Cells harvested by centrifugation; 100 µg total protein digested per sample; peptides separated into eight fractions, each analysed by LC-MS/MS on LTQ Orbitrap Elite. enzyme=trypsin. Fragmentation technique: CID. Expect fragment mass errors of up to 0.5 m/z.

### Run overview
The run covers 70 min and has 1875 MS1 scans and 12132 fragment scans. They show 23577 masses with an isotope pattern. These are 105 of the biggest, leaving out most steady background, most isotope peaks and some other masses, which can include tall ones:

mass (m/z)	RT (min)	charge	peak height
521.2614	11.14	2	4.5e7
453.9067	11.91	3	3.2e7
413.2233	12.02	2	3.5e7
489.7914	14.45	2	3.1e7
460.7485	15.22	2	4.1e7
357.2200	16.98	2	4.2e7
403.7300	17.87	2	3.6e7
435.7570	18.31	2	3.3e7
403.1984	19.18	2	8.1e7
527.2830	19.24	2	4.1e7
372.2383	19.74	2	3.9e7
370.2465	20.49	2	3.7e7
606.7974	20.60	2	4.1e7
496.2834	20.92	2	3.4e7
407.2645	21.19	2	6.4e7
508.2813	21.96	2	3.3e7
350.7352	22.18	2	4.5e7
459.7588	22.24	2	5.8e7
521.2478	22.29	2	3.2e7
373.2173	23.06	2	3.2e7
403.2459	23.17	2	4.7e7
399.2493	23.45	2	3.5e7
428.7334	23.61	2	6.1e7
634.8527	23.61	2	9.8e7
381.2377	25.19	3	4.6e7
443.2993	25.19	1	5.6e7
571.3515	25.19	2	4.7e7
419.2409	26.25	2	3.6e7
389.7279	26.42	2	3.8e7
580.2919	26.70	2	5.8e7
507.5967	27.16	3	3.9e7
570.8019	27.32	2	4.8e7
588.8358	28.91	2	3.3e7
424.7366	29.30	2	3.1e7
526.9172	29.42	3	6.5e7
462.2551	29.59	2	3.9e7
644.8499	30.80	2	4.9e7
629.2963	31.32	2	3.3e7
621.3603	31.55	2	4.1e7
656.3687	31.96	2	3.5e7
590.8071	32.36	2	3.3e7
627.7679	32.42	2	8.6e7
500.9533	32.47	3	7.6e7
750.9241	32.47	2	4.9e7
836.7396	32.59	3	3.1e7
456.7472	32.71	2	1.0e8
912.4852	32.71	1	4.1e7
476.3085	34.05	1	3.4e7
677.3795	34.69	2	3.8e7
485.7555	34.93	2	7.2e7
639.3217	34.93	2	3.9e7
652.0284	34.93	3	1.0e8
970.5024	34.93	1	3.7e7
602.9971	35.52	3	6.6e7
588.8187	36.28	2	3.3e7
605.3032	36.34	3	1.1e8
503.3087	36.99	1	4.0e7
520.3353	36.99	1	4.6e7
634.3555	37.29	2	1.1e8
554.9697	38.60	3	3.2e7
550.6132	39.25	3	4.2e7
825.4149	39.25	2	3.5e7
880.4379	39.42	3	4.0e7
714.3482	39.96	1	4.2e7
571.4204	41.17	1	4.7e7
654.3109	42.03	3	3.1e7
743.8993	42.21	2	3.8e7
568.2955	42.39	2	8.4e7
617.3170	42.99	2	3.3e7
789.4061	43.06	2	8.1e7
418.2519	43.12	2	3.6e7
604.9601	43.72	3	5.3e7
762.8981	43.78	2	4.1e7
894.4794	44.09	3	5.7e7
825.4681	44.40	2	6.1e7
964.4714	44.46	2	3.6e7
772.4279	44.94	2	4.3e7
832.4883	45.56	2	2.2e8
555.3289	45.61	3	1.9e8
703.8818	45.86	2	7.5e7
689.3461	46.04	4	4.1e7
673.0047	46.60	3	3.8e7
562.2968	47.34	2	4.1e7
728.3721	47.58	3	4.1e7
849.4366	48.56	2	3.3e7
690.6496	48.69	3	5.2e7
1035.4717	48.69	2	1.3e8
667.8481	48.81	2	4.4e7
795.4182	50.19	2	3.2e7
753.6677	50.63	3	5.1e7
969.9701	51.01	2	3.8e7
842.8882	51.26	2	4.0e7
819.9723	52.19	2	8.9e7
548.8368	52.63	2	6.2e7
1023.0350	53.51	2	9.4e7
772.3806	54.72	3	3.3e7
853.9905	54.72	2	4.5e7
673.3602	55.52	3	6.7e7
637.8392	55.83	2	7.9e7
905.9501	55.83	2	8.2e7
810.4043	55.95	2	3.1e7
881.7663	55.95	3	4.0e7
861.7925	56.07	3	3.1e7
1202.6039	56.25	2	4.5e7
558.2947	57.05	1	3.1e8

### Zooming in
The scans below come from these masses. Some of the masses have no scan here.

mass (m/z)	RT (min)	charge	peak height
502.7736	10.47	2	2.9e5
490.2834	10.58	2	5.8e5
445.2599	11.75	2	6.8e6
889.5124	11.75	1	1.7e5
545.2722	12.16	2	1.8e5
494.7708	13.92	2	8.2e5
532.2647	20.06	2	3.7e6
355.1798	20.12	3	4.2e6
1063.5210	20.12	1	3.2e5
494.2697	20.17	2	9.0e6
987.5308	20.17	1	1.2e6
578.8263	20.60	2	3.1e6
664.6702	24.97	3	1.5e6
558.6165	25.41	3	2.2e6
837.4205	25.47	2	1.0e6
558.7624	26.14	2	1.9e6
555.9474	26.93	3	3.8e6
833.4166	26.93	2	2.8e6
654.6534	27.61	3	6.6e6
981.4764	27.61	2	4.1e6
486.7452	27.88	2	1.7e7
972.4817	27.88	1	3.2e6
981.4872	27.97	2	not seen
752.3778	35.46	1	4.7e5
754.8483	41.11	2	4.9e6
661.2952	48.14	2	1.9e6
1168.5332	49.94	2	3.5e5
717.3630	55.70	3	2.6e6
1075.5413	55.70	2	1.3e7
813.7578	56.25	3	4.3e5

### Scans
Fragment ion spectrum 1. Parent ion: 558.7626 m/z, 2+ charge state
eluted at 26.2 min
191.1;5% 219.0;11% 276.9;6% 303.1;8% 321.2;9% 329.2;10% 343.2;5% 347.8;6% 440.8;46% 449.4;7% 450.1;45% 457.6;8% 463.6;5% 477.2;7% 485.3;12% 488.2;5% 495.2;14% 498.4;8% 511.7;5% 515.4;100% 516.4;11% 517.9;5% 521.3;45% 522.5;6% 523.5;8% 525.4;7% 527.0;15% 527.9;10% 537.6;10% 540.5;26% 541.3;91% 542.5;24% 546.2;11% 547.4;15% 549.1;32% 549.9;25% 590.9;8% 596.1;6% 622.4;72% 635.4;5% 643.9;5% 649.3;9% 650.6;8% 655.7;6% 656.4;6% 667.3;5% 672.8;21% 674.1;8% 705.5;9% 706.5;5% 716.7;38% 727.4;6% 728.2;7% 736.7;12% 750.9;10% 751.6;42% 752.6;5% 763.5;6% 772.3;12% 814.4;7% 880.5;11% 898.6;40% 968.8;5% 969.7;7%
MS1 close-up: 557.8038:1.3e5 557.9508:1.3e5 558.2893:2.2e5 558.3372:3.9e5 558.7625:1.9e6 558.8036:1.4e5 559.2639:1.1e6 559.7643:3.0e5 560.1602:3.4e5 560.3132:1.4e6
Best match: FAFETAM(ox)QR
Match confidence: 0.99
Not ruled out: none
Matched peaks: 303.1 = y2; 450.1 = y3; 521.3 = y4; 622.4 = y5; 751.6 = y6; 898.6 = y7; 485.3 = y8++; 219.0 = b2; 495.2 = b4; 596.1 = b5; 667.3 = b6; 814.4 = b7; 477.2 = b4-H2O; 649.3 = b6-H2O; 191.1 = a2; 522.5 = y4 isotope; 752.6 = y6 isotope

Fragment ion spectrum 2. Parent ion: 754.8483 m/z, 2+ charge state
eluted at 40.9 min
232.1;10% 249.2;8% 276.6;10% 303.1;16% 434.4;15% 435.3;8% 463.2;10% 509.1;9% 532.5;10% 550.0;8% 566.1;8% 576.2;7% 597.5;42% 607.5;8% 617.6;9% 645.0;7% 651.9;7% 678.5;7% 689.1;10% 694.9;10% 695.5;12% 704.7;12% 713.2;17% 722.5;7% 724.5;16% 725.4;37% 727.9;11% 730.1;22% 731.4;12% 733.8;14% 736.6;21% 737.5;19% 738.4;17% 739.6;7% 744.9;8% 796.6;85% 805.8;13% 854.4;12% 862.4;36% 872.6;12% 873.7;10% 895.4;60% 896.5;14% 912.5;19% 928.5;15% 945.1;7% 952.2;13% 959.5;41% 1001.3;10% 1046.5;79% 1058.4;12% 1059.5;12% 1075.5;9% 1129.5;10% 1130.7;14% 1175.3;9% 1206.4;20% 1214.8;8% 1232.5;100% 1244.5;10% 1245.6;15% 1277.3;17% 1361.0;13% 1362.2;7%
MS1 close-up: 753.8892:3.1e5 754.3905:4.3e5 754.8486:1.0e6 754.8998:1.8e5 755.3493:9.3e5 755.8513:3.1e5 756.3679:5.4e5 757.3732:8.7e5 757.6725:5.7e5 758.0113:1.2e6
Best match: YIGESYAQYMAGR
Match confidence: 0.99
Not ruled out: none
Matched peaks: 232.1 = y2; 303.1 = y3; 434.4 = y4; 597.5 = y5; 725.4 = y6; 796.6 = y7; 959.5 = y8; 1046.5 = y9; 1232.5 = y11; 463.2 = b4; 550.0 = b5; 713.2 = b6; 912.5 = b8; 1075.5 = b9; 1206.4 = b10; 1214.8 = y11-H2O; 532.5 = b5-H2O; 695.5 = b6-H2O; 895.4 = b8-NH3; 1058.4 = b9-NH3; 249.2 = a2; 896.5 = b8-NH3 isotope

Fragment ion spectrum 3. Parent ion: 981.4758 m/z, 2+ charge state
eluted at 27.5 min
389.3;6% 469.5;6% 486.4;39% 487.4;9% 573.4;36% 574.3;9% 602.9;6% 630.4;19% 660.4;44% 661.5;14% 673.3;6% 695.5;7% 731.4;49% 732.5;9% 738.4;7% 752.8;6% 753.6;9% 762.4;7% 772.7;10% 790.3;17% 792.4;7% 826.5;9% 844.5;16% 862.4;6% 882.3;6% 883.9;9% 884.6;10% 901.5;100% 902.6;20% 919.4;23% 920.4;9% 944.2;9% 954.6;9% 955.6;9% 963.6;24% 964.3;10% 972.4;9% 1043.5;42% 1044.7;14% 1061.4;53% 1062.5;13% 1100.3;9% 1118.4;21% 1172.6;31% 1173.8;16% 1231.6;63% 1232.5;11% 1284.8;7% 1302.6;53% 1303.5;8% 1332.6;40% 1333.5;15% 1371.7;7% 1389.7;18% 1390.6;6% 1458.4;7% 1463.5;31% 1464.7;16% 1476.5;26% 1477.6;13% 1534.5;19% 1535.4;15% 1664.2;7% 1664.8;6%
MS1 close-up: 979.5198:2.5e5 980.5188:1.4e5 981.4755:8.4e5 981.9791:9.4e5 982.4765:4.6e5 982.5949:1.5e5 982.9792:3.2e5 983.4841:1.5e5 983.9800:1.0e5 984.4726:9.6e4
Best match: AKVEAMC(cam)EAAGLASSPNGAK
Match confidence: 0.99
Not ruled out: none
Matched peaks: 389.3 = y4; 486.4 = y5; 573.4 = y6; 660.4 = y7; 731.4 = y8; 844.5 = y9; 901.5 = y10; 1043.5 = y12; 1172.6 = y13; 1332.6 = y14; 1463.5 = y15; 1534.5 = y16; 882.3 = y18++; 630.4 = b6; 790.3 = b7; 919.4 = b8; 1061.4 = b10; 1118.4 = b11; 1231.6 = b12; 1302.6 = b13; 1389.7 = b14; 695.5 = b14++; 1476.5 = b15; 826.5 = y9-H2O; 1284.8 = b13-H2O; 1371.7 = b14-H2O; 762.4 = a7; 487.4 = y5 isotope; 574.3 = y6 isotope; 661.5 = y7 isotope; 902.6 = y10 isotope; 920.4 = b8 isotope; 1062.5 = b10 isotope; 1173.8 = y13 isotope; 1232.5 = b12 isotope; 1303.5 = b13 isotope; 1333.5 = y14 isotope; 1390.6 = b14 isotope; 1477.6 = b15 isotope; 1535.4 = y16 isotope

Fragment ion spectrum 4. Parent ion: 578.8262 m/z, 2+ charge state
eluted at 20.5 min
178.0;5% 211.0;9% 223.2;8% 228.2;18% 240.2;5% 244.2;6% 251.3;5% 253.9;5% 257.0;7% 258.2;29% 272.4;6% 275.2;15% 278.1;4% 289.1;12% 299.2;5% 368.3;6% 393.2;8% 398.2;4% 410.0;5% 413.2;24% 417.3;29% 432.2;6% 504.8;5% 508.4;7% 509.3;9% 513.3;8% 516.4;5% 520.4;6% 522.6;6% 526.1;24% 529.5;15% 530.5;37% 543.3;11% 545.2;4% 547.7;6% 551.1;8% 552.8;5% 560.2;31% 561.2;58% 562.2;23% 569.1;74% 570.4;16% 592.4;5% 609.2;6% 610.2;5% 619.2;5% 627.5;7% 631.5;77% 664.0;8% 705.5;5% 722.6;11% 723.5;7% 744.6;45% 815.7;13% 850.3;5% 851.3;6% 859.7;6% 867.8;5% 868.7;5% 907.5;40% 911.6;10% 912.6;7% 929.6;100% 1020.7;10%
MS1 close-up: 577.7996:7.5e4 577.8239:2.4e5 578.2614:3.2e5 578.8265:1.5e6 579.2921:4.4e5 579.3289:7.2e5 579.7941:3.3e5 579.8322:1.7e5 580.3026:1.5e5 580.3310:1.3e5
Best match: VQNALTLQNR
Match confidence: 0.99
Not ruled out: none
Matched peaks: 289.1 = y2; 417.3 = y3; 530.5 = y4; 631.5 = y5; 744.6 = y6; 815.7 = y7; 929.6 = y8; 529.5 = y9++; 228.2 = b2; 413.2 = b4; 627.5 = b6; 272.4 = y2-NH3; 513.3 = y4-NH3; 911.6 = y8-H2O; 211.0 = b2-NH3; 508.4 = b5-H2O; 509.3 = b5-NH3; 722.6 = b7-H2O

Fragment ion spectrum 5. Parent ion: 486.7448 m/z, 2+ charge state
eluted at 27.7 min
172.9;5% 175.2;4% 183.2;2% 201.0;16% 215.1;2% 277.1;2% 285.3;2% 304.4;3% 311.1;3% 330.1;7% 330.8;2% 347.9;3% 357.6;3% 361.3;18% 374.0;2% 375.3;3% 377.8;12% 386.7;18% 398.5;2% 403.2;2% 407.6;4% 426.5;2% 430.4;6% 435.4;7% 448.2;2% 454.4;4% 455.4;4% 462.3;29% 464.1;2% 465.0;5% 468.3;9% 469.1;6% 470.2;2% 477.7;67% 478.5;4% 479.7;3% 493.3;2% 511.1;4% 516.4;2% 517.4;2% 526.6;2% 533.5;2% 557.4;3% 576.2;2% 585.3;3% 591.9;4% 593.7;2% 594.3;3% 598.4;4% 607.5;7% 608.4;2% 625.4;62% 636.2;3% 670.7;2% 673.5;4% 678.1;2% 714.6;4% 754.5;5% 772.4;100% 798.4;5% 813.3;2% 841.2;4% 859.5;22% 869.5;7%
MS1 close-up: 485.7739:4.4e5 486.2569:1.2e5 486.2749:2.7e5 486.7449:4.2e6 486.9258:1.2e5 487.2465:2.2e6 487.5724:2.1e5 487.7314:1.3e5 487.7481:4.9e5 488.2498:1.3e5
Best match: LSFYTGER
Match confidence: 0.99
Not ruled out: none
Matched peaks: 175.2 = y1; 361.3 = y3; 462.3 = y4; 625.4 = y5; 772.4 = y6; 386.7 = y6++; 859.5 = y7; 201.0 = b2; 798.4 = b7; 754.5 = y6-H2O; 377.8 = y6-H2O++; 183.2 = b2-H2O; 493.3 = b4-H2O; 594.3 = b5-H2O; 477.7 = parent-H2O++

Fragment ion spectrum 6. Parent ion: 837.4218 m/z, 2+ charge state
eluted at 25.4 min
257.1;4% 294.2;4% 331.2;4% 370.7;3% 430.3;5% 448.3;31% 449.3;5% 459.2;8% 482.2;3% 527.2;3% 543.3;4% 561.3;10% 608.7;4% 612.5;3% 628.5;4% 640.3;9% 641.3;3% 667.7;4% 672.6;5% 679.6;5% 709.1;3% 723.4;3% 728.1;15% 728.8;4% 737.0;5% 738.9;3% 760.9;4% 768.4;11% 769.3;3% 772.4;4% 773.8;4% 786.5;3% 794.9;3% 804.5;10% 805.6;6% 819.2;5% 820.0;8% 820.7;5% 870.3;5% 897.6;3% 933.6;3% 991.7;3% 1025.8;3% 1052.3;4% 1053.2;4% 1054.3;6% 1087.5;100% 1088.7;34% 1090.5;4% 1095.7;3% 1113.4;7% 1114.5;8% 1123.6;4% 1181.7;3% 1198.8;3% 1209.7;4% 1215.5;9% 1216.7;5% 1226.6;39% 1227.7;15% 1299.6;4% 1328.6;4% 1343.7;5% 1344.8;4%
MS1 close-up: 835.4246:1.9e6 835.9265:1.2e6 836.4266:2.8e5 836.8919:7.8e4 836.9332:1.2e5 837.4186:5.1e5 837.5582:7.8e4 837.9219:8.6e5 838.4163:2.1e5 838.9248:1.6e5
Best match: MAQGAKPGEGGELPGFK
Match confidence: 0.99
Not ruled out: none
Matched peaks: 294.2 = y2; 448.3 = y4; 561.3 = y5; 804.5 = y8; 933.6 = y9; 1087.5 = y11; 1215.5 = y12; 1343.7 = y14; 331.2 = b3; 459.2 = b5; 870.3 = b9; 1113.4 = b12; 1226.6 = b13; 430.3 = y4-H2O; 543.3 = y5-H2O; 786.5 = y8-H2O; 723.4 = b8-H2O; 449.3 = y4 isotope; 805.6 = y8 isotope; 1216.7 = y12 isotope; 1227.7 = b13 isotope; 1344.8 = y14 isotope

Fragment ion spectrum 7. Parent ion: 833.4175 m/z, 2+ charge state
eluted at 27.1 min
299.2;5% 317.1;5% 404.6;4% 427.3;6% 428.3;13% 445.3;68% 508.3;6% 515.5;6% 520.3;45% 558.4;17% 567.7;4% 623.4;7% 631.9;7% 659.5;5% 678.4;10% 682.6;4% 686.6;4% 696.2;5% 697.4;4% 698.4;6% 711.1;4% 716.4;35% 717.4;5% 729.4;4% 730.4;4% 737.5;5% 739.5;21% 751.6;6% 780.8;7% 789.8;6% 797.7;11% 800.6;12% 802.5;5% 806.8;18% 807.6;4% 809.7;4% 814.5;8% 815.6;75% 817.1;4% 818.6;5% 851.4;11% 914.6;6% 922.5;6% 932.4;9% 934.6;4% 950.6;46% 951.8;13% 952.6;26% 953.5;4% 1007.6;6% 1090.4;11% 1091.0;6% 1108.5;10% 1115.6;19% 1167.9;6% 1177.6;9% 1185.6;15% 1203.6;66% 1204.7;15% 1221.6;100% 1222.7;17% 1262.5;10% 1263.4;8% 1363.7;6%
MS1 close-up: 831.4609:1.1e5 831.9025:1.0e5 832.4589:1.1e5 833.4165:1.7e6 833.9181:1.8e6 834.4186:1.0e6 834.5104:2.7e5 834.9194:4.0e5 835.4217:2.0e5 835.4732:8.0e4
Best match: STGGTFYHVGTIPNSK
Match confidence: 0.99
Not ruled out: none
Matched peaks: 445.3 = y4; 558.4 = y5; 659.5 = y6; 716.4 = y7; 815.6 = y8; 952.6 = y9; 1115.6 = y10; 1262.5 = y11; 631.9 = y11++; 1363.7 = y12; 682.6 = y12++; 711.1 = y13++; 739.5 = y14++; 851.4 = b8; 950.6 = b9; 1007.6 = b10; 1108.5 = b11; 1221.6 = b12; 427.3 = y4-H2O; 428.3 = y4-NH3; 698.4 = y7-H2O; 934.6 = y9-H2O; 696.2 = b7-H2O; 932.4 = b9-H2O; 1090.4 = b11-H2O; 1203.6 = b12-H2O; 922.5 = a9; 717.4 = y7 isotope; 953.5 = y9 isotope; 1204.7 = b12-H2O isotope; 1222.7 = b12 isotope; 1263.4 = y11 isotope

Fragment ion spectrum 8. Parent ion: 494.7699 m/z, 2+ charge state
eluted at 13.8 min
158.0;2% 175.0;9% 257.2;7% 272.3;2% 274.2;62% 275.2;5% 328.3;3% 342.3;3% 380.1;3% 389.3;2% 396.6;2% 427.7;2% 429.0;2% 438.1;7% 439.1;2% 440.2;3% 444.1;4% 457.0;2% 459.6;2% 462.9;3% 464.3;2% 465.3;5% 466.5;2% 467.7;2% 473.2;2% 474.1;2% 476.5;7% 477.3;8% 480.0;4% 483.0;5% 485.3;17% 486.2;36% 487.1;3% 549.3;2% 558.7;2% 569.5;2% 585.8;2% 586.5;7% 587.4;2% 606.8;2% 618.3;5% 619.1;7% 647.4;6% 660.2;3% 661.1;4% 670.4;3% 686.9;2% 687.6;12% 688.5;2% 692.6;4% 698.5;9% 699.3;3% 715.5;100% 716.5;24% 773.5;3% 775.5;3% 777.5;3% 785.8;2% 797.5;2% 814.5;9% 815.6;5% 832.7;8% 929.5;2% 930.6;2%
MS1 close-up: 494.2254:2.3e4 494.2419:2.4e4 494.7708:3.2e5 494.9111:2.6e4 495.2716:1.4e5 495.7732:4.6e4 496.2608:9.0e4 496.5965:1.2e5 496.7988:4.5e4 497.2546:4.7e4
Best match: RGQPFEVR
Match confidence: 0.95
Not ruled out: none
Matched peaks: 175.0 = y1; 274.2 = y2; 647.4 = y5; 775.5 = y6; 832.7 = y7; 342.3 = b3; 586.5 = b5; 715.5 = b6; 814.5 = b7; 257.2 = y2-NH3; 698.5 = b6-NH3; 486.2 = parent-H2O++; 587.4 = b5 isotope; 699.3 = b6-NH3 isotope; 716.5 = b6 isotope; 815.6 = b7 isotope

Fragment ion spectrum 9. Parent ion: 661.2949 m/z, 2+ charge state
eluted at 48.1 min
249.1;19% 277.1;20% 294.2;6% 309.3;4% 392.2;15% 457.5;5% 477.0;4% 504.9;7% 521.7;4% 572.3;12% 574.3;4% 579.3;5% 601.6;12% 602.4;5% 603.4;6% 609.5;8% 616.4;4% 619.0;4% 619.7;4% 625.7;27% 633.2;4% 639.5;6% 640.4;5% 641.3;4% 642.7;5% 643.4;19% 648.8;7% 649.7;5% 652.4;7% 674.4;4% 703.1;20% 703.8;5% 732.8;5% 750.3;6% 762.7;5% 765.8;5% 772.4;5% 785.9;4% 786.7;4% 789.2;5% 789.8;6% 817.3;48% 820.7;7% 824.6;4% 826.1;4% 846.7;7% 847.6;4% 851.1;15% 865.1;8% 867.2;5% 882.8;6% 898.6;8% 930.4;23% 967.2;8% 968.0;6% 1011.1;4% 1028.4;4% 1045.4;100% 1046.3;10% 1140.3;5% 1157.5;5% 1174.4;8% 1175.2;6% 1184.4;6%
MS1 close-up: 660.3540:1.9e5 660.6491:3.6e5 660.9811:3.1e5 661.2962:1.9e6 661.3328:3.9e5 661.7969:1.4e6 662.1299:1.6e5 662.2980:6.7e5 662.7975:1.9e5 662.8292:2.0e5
Best match: FEDLNMDYFK
Match confidence: 0.99
Not ruled out: none
Matched peaks: 294.2 = y2; 572.3 = y4; 703.1 = y5; 817.3 = y6; 930.4 = y7; 1045.4 = y8; 1174.4 = y9; 277.1 = b2; 392.2 = b3; 750.3 = b6; 865.1 = b7; 249.1 = a2; 1046.3 = y8 isotope

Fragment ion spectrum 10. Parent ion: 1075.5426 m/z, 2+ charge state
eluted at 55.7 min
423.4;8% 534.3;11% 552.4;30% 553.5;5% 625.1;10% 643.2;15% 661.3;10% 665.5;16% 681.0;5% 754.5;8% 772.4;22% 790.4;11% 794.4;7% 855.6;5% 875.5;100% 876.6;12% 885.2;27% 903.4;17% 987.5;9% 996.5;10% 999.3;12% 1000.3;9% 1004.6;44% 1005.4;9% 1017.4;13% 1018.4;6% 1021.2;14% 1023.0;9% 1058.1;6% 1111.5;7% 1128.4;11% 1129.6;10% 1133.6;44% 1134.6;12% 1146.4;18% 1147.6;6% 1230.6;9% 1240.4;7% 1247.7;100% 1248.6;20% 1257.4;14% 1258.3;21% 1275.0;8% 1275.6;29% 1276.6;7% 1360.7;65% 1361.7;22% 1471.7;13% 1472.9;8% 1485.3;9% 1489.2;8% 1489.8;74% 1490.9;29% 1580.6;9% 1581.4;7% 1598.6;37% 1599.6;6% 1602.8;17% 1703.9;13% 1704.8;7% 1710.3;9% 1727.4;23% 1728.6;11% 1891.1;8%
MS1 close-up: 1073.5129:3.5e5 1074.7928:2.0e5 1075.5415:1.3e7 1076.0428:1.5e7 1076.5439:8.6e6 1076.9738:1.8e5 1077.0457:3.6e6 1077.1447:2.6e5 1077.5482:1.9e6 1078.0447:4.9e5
Best match: SAAGC(cam)TIELNEEPIIEYLK
Match confidence: 0.99
Not ruled out: none
Matched peaks: 423.4 = y3; 552.4 = y4; 665.5 = y5; 875.5 = y7; 1004.6 = y8; 1133.6 = y9; 1247.7 = y10; 1360.7 = y11; 681.0 = y11++; 1489.8 = y12; 1602.8 = y13; 1703.9 = y14; 996.5 = y17++; 661.3 = b7; 790.4 = b8; 903.4 = b9; 1017.4 = b10; 1146.4 = b11; 1275.6 = b12; 1598.6 = b15; 534.3 = y4-H2O; 1230.6 = y10-NH3; 1471.7 = y12-H2O; 1023.0 = y18-H2O++; 643.2 = b7-H2O; 772.4 = b8-H2O; 987.5 = y8-NH3 or y17-H2O++; 553.5 = y4 isotope; 876.6 = y7 isotope; 1005.4 = y8 isotope; 1018.4 = b10 isotope; 1134.6 = y9 isotope; 1147.6 = b11 isotope; 1248.6 = y10 isotope; 1276.6 = b12 isotope; 1361.7 = y11 isotope; 1472.9 = y12-H2O isotope; 1490.9 = y12 isotope; 1599.6 = b15 isotope; 1704.8 = y14 isotope

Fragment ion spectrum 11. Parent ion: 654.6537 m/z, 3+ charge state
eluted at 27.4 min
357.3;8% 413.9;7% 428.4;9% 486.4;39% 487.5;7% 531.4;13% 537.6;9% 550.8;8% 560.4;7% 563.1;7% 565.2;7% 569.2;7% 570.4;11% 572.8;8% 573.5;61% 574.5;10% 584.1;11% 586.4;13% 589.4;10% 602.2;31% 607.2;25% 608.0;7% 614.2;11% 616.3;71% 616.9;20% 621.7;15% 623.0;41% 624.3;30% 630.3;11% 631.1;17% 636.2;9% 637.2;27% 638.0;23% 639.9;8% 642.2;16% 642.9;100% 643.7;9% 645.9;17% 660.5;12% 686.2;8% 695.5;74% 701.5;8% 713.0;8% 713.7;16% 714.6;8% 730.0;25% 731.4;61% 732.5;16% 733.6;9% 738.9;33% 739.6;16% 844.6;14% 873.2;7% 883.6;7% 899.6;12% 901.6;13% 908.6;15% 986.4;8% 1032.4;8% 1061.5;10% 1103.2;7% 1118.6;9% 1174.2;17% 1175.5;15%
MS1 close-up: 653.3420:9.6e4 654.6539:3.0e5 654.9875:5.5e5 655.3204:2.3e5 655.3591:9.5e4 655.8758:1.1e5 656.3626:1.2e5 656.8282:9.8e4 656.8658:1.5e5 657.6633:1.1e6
Same neutral mass as scan 3, in a different charge state and at about the same time. Recurring here: that scan's b10, b11, b14++, y5, y6, y7, y8 and y10.
Best match: AKVEAMC(cam)EAAGLASSPNGAK
Match confidence: 0.99
Not ruled out: none
Matched peaks: 486.4 = y5; 573.5 = y6; 660.5 = y7; 731.4 = y8; 901.6 = y10; 631.1 = y19+++; 428.4 = b4; 630.3 = b6; 1061.5 = b10; 531.4 = b10++; 1118.6 = b11; 616.3 = b12++; 695.5 = b14++; 738.9 = b15++; 908.6 = b19++; 550.8 = b11-H2O++; 642.9 = b13-H2O++; 730.0 = b15-H2O++; 899.6 = b19-H2O++; 844.6 = y9 or b17++; 487.5 = y5 isotope; 574.5 = y6 isotope

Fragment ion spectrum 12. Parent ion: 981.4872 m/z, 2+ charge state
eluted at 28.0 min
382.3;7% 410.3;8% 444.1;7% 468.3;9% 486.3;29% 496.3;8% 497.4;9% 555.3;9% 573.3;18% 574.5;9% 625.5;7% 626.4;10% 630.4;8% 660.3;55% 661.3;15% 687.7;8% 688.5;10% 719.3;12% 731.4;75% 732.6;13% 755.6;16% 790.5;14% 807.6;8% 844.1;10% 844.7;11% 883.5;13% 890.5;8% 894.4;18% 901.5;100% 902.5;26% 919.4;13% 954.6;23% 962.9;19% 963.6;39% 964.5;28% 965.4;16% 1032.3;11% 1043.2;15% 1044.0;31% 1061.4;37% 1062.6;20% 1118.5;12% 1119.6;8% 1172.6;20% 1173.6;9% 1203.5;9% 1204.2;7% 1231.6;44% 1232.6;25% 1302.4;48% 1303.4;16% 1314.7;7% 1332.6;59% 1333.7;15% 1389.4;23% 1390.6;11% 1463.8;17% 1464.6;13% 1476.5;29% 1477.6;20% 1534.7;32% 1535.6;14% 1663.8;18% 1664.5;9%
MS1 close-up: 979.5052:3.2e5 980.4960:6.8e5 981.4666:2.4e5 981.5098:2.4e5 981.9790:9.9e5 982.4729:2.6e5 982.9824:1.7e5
Same neutral mass as scan 11, at another charge. The peaks in common include scan 11's b6, b10, b11, y5, y6, y7, y8 and y10.
Best match: AKVEAMC(cam)EAAGLASSPNGAK
Match confidence: 0.90
Not ruled out: none
Matched peaks: 486.3 = y5; 573.3 = y6; 660.3 = y7; 731.4 = y8; 901.5 = y10; 1172.6 = y13; 1332.6 = y14; 1463.8 = y15; 1534.7 = y16; 1663.8 = y17; 630.4 = b6; 790.5 = b7; 919.4 = b8; 1061.4 = b10; 1118.5 = b11; 1231.6 = b12; 1302.4 = b13; 1476.5 = b15; 468.3 = y5-H2O; 555.3 = y6-H2O; 883.5 = y10-H2O; 1314.7 = y14-H2O; 410.3 = b4-H2O; 1203.5 = a12; 661.3 = y7 isotope; 902.5 = y10 isotope; 1119.6 = b11 isotope; 1173.6 = y13 isotope; 1232.6 = b12 isotope; 1303.4 = b13 isotope; 1333.7 = y14 isotope; 1464.6 = y15 isotope; 1477.6 = b15 isotope; 1535.6 = y16 isotope

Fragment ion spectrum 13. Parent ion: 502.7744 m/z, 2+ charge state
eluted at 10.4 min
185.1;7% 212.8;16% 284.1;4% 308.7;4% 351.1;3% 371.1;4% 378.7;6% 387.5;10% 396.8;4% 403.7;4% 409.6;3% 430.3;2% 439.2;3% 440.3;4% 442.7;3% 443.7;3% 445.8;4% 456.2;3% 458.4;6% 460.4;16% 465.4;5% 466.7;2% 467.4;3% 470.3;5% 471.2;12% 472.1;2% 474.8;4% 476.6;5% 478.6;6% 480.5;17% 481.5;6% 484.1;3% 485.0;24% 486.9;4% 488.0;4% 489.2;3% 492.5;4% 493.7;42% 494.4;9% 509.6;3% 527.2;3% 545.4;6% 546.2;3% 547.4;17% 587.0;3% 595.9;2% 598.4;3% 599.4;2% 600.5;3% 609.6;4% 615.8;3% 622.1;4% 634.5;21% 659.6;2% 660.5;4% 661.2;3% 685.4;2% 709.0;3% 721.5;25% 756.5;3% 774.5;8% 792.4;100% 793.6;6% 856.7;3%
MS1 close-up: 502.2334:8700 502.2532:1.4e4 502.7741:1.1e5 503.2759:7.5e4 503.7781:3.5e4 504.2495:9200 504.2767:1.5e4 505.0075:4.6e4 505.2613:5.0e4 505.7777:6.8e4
Best match: LVASSSPSTR
Match confidence: 0.99
Not ruled out: none
Matched peaks: 460.4 = y4; 547.4 = y5; 634.5 = y6; 721.5 = y7; 792.4 = y8; 458.4 = b5; 545.4 = b6; 774.5 = y8-H2O; 440.3 = b5-H2O; 493.7 = parent-H2O++; 546.2 = b6 isotope; 793.6 = y8 isotope

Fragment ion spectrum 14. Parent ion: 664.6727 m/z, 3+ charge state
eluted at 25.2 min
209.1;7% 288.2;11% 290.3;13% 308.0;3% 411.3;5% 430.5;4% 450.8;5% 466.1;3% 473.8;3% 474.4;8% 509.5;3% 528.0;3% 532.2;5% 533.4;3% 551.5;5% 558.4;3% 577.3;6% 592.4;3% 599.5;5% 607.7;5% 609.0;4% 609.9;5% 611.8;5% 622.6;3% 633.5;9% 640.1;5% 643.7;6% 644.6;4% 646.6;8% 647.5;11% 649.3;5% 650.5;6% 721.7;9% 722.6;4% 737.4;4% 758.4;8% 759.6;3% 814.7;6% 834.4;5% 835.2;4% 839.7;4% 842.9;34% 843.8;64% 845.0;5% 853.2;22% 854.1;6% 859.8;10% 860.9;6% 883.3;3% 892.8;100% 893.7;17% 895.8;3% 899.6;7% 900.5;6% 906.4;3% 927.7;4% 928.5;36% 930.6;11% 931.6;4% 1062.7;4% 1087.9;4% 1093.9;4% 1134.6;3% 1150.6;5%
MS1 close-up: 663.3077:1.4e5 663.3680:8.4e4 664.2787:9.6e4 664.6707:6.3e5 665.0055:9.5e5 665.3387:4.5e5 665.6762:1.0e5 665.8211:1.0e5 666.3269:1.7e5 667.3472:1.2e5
Best match: HAVGGEYGAGYATVGKGELR
Match confidence: 0.99
Not ruled out: none
Matched peaks: 288.2 = y2; 474.4 = y4; 758.4 = y7; 859.8 = y8; 930.6 = y9; 1093.9 = y10; 640.1 = y13++; 721.7 = y14++; 842.9 = y17++; 892.8 = y18++; 209.1 = b2; 551.5 = b6; 899.6 = b10; 1062.7 = b11; 853.2 = b18++; 290.3 = b3-H2O; 759.6 = y7 isotope; 860.9 = y8 isotope; 931.6 = y9 isotope

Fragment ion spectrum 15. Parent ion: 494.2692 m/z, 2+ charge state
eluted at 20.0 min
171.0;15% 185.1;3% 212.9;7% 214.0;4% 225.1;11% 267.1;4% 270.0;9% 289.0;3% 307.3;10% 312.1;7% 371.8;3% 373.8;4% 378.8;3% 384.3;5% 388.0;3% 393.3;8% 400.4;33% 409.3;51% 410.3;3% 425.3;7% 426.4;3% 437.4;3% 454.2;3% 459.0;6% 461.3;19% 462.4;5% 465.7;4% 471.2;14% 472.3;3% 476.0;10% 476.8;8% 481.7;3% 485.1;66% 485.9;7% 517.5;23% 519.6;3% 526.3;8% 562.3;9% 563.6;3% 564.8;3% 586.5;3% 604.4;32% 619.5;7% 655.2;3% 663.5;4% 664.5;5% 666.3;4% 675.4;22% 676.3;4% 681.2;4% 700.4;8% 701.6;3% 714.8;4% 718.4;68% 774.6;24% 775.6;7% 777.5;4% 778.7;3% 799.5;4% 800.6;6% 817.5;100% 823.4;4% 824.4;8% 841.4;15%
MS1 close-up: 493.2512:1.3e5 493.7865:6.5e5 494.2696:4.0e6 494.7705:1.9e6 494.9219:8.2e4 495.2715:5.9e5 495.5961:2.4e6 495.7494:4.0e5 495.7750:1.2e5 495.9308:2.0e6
Best match: AVVNSPLC(cam)K
Match confidence: 0.99
Not ruled out: none
Matched peaks: 307.3 = y2; 517.5 = y4; 604.4 = y5; 718.4 = y6; 817.5 = y7; 409.3 = y7++; 171.0 = b2; 270.0 = b3; 384.3 = b4; 471.2 = b5; 841.4 = b8; 700.4 = y6-H2O; 799.5 = y7-H2O; 400.4 = y7-H2O++; 454.2 = b5-NH3; 663.5 = b7-H2O; 823.4 = b8-H2O; 824.4 = b8-NH3; 485.1 = parent-H2O++; 472.3 = b5 isotope; 701.6 = y6-H2O isotope

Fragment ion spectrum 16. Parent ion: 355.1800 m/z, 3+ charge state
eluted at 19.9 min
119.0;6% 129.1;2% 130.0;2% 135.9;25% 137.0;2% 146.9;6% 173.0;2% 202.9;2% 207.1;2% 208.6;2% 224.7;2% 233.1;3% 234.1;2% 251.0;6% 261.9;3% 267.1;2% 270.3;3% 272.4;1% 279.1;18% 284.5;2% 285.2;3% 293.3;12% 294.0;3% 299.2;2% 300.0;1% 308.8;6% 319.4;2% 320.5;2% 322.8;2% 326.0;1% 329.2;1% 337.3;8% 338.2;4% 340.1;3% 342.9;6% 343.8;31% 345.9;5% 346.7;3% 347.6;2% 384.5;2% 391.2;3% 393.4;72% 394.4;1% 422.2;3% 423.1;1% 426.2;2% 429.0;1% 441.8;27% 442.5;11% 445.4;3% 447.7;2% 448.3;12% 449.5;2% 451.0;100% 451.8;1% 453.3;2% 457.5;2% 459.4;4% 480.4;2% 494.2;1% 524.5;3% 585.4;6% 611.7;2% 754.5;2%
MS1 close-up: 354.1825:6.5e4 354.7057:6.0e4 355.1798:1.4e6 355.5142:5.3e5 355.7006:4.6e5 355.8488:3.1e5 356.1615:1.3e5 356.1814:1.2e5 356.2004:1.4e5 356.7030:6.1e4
Best match: YDTVHGPFK
Match confidence: 0.99
Not ruled out: none
Matched peaks: 146.9 = y1; 294.0 = y2; 391.2 = y3; 448.3 = y4; 224.7 = y4++; 585.4 = y5; 293.3 = y5++; 342.9 = y6++; 393.4 = y7++; 451.0 = y8++; 279.1 = b2; 308.8 = b5++; 337.3 = b6++; 459.4 = b8++; 441.8 = y8-H2O++; 251.0 = a2; 135.9 = immonium Y; 449.5 = y4 isotope

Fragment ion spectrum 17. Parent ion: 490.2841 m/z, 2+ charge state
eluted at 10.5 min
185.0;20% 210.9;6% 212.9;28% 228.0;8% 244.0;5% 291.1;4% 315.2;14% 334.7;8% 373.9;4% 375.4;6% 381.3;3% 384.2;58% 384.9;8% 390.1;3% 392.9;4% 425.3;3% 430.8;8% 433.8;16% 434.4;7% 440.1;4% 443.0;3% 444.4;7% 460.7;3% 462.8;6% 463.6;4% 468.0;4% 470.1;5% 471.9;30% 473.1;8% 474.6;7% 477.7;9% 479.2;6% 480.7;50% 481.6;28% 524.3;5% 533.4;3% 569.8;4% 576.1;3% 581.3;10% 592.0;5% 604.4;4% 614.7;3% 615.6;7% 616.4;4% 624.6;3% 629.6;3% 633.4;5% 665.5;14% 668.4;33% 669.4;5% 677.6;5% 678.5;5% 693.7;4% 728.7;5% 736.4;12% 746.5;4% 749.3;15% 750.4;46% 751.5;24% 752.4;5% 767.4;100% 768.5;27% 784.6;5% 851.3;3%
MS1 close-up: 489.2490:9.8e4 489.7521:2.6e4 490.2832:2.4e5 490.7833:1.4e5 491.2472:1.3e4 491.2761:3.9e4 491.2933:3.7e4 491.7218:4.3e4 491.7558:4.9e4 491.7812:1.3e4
Best match: LVVSHEAPK
Match confidence: 0.99
Not ruled out: none
Matched peaks: 315.2 = y3; 581.3 = y5; 668.4 = y6; 767.4 = y7; 384.2 = y7++; 433.8 = y8++; 665.5 = b6; 736.4 = b7; 749.3 = y7-H2O; 750.4 = y7-NH3; 381.3 = b4-H2O; 669.4 = y6 isotope; 751.5 = y7-NH3 isotope; 768.5 = y7 isotope

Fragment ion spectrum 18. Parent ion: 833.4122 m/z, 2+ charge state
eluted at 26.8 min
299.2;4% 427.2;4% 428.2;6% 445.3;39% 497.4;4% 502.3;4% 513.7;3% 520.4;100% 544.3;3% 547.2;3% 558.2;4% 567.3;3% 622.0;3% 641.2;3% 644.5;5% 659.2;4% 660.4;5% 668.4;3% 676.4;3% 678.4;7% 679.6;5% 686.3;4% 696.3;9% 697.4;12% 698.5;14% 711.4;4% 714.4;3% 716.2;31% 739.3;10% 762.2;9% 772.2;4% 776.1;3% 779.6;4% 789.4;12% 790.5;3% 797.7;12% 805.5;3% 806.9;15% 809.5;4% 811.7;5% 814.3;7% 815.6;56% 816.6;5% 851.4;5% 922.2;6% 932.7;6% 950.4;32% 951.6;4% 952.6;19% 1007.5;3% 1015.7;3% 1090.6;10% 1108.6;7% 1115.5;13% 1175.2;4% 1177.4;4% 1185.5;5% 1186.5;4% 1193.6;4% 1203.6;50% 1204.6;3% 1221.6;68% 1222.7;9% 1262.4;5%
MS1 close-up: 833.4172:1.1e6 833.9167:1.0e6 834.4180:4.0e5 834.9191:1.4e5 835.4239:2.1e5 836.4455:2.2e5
The same precursor as scan 7 and at about the same time. Recurring here: that scan's b12, y4, y6, y7, y8, y9, y10 and y14++.
Best match: STGGTFYHVGTIPNSK
Match confidence: 0.99
Not ruled out: none
Matched peaks: 445.3 = y4; 659.2 = y6; 716.2 = y7; 815.6 = y8; 952.6 = y9; 1115.5 = y10; 739.3 = y14++; 714.4 = b7; 851.4 = b8; 950.4 = b9; 1007.5 = b10; 1108.6 = b11; 1221.6 = b12; 427.2 = y4-H2O; 428.2 = y4-NH3; 698.5 = y7-H2O; 696.3 = b7-H2O; 1090.6 = b11-H2O; 1203.6 = b12-H2O; 686.3 = a7; 1193.6 = a12; 816.6 = y8 isotope; 951.6 = b9 isotope; 1204.6 = b12-H2O isotope; 1222.7 = b12 isotope

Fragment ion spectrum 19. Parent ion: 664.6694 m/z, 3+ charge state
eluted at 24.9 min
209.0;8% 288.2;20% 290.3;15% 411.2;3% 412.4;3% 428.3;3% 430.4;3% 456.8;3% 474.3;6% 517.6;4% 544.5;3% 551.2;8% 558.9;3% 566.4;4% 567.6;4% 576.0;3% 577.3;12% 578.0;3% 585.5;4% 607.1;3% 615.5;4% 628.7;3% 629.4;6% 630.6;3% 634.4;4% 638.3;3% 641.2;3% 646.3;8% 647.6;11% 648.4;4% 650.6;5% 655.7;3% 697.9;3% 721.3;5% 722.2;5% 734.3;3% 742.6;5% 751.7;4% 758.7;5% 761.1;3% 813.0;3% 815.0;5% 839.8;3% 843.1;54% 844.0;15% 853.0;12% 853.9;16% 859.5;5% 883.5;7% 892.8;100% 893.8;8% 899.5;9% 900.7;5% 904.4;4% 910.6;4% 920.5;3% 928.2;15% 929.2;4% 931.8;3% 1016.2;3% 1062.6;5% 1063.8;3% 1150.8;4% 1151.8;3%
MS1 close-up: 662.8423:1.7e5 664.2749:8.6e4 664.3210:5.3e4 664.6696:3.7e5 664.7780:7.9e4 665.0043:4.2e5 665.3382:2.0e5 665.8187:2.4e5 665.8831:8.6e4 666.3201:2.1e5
Same precursor as scan 14 and at about the same time. The peaks in common include that scan's b6, b10, b18++, y2, y4, y8, y17++ and y18++.
Best match: HAVGGEYGAGYATVGKGELR
Match confidence: 0.99
Not ruled out: none
Matched peaks: 288.2 = y2; 474.3 = y4; 859.5 = y8; 576.0 = y11++; 843.1 = y17++; 892.8 = y18++; 928.2 = y19++; 551.2 = b6; 899.5 = b10; 853.0 = b18++; 290.3 = b3-H2O; 209.0 = b2 or y3++

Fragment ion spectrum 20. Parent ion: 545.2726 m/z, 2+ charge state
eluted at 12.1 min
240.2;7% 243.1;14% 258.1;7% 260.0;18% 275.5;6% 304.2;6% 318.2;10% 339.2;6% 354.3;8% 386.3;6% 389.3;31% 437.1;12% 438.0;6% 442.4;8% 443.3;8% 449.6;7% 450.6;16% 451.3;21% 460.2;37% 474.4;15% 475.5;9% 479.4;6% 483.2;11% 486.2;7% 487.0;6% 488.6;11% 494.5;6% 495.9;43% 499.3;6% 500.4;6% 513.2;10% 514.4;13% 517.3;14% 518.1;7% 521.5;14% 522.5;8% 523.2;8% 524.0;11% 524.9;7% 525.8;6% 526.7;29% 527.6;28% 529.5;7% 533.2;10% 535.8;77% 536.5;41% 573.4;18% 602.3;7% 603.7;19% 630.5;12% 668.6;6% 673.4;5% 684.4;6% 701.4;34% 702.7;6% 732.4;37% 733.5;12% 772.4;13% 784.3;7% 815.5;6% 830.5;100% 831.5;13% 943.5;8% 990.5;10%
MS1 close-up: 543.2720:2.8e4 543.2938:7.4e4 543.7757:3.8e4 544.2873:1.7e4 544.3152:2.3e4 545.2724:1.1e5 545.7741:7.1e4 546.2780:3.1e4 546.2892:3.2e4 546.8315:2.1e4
Best match: VC(cam)EQIAAGNK
Match confidence: 0.99
Not ruled out: none
Matched peaks: 318.2 = y3; 460.2 = y5; 573.4 = y6; 830.5 = y8; 990.5 = y9; 495.9 = y9++; 260.0 = b2; 517.3 = b4; 630.5 = b5; 772.4 = b7; 943.5 = b9; 499.3 = b4-H2O; 500.4 = b4-NH3; 602.3 = a5; 673.4 = a6; 243.1 = y2-H2O or b2-NH3; 389.3 = y4 or b3; 701.4 = y7 or b6; 518.1 = b4 isotope; 831.5 = y8 isotope

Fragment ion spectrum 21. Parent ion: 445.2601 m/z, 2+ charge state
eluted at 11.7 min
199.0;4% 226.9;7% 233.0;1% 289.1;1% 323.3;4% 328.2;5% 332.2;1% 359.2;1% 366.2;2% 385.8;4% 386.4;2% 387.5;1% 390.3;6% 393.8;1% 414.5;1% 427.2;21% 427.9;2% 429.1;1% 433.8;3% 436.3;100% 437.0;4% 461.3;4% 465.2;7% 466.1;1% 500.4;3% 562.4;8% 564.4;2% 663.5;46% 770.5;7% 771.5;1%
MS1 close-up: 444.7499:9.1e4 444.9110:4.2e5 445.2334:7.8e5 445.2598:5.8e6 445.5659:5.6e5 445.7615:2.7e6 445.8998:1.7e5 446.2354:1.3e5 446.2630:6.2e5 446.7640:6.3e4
Best match: ILTTATNR
Match confidence: 0.99
Not ruled out: none
Matched peaks: 390.3 = y3; 461.3 = y4; 562.4 = y5; 663.5 = y6; 328.2 = b3; 500.4 = b5; 323.3 = y6-H2O++; 436.3 = parent-H2O++

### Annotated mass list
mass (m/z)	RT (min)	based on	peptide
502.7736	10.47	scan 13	LVASSSPSTR
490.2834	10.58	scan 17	LVVSHEAPK
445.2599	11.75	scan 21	ILTTATNR
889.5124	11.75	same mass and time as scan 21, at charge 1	ILTTATNR
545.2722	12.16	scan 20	VC(cam)EQIAAGNK
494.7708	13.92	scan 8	RGQPFEVR
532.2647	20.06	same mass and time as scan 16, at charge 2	YDTVHGPFK
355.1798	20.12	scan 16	YDTVHGPFK
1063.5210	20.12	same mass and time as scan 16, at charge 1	YDTVHGPFK
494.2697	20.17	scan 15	AVVNSPLC(cam)K
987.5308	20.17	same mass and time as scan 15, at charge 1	AVVNSPLC(cam)K
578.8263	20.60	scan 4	VQNALTLQNR
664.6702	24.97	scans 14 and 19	HAVGGEYGAGYATVGKGELR
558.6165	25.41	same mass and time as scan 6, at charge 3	MAQGAKPGEGGELPGFK
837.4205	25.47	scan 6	MAQGAKPGEGGELPGFK
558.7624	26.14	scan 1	FAFETAM(ox)QR
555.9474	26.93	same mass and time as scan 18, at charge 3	STGGTFYHVGTIPNSK
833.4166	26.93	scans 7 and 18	STGGTFYHVGTIPNSK
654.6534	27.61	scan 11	AKVEAMC(cam)EAAGLASSPNGAK
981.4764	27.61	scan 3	AKVEAMC(cam)EAAGLASSPNGAK
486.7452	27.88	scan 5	LSFYTGER
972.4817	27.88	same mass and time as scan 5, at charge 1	LSFYTGER
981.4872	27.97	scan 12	AKVEAMC(cam)EAAGLASSPNGAK
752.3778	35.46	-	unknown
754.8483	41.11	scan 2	YIGESYAQYMAGR
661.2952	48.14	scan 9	FEDLNMDYFK
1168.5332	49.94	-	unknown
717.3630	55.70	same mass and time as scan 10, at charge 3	SAAGC(cam)TIELNEEPIIEYLK
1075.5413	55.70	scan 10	SAAGC(cam)TIELNEEPIIEYLK
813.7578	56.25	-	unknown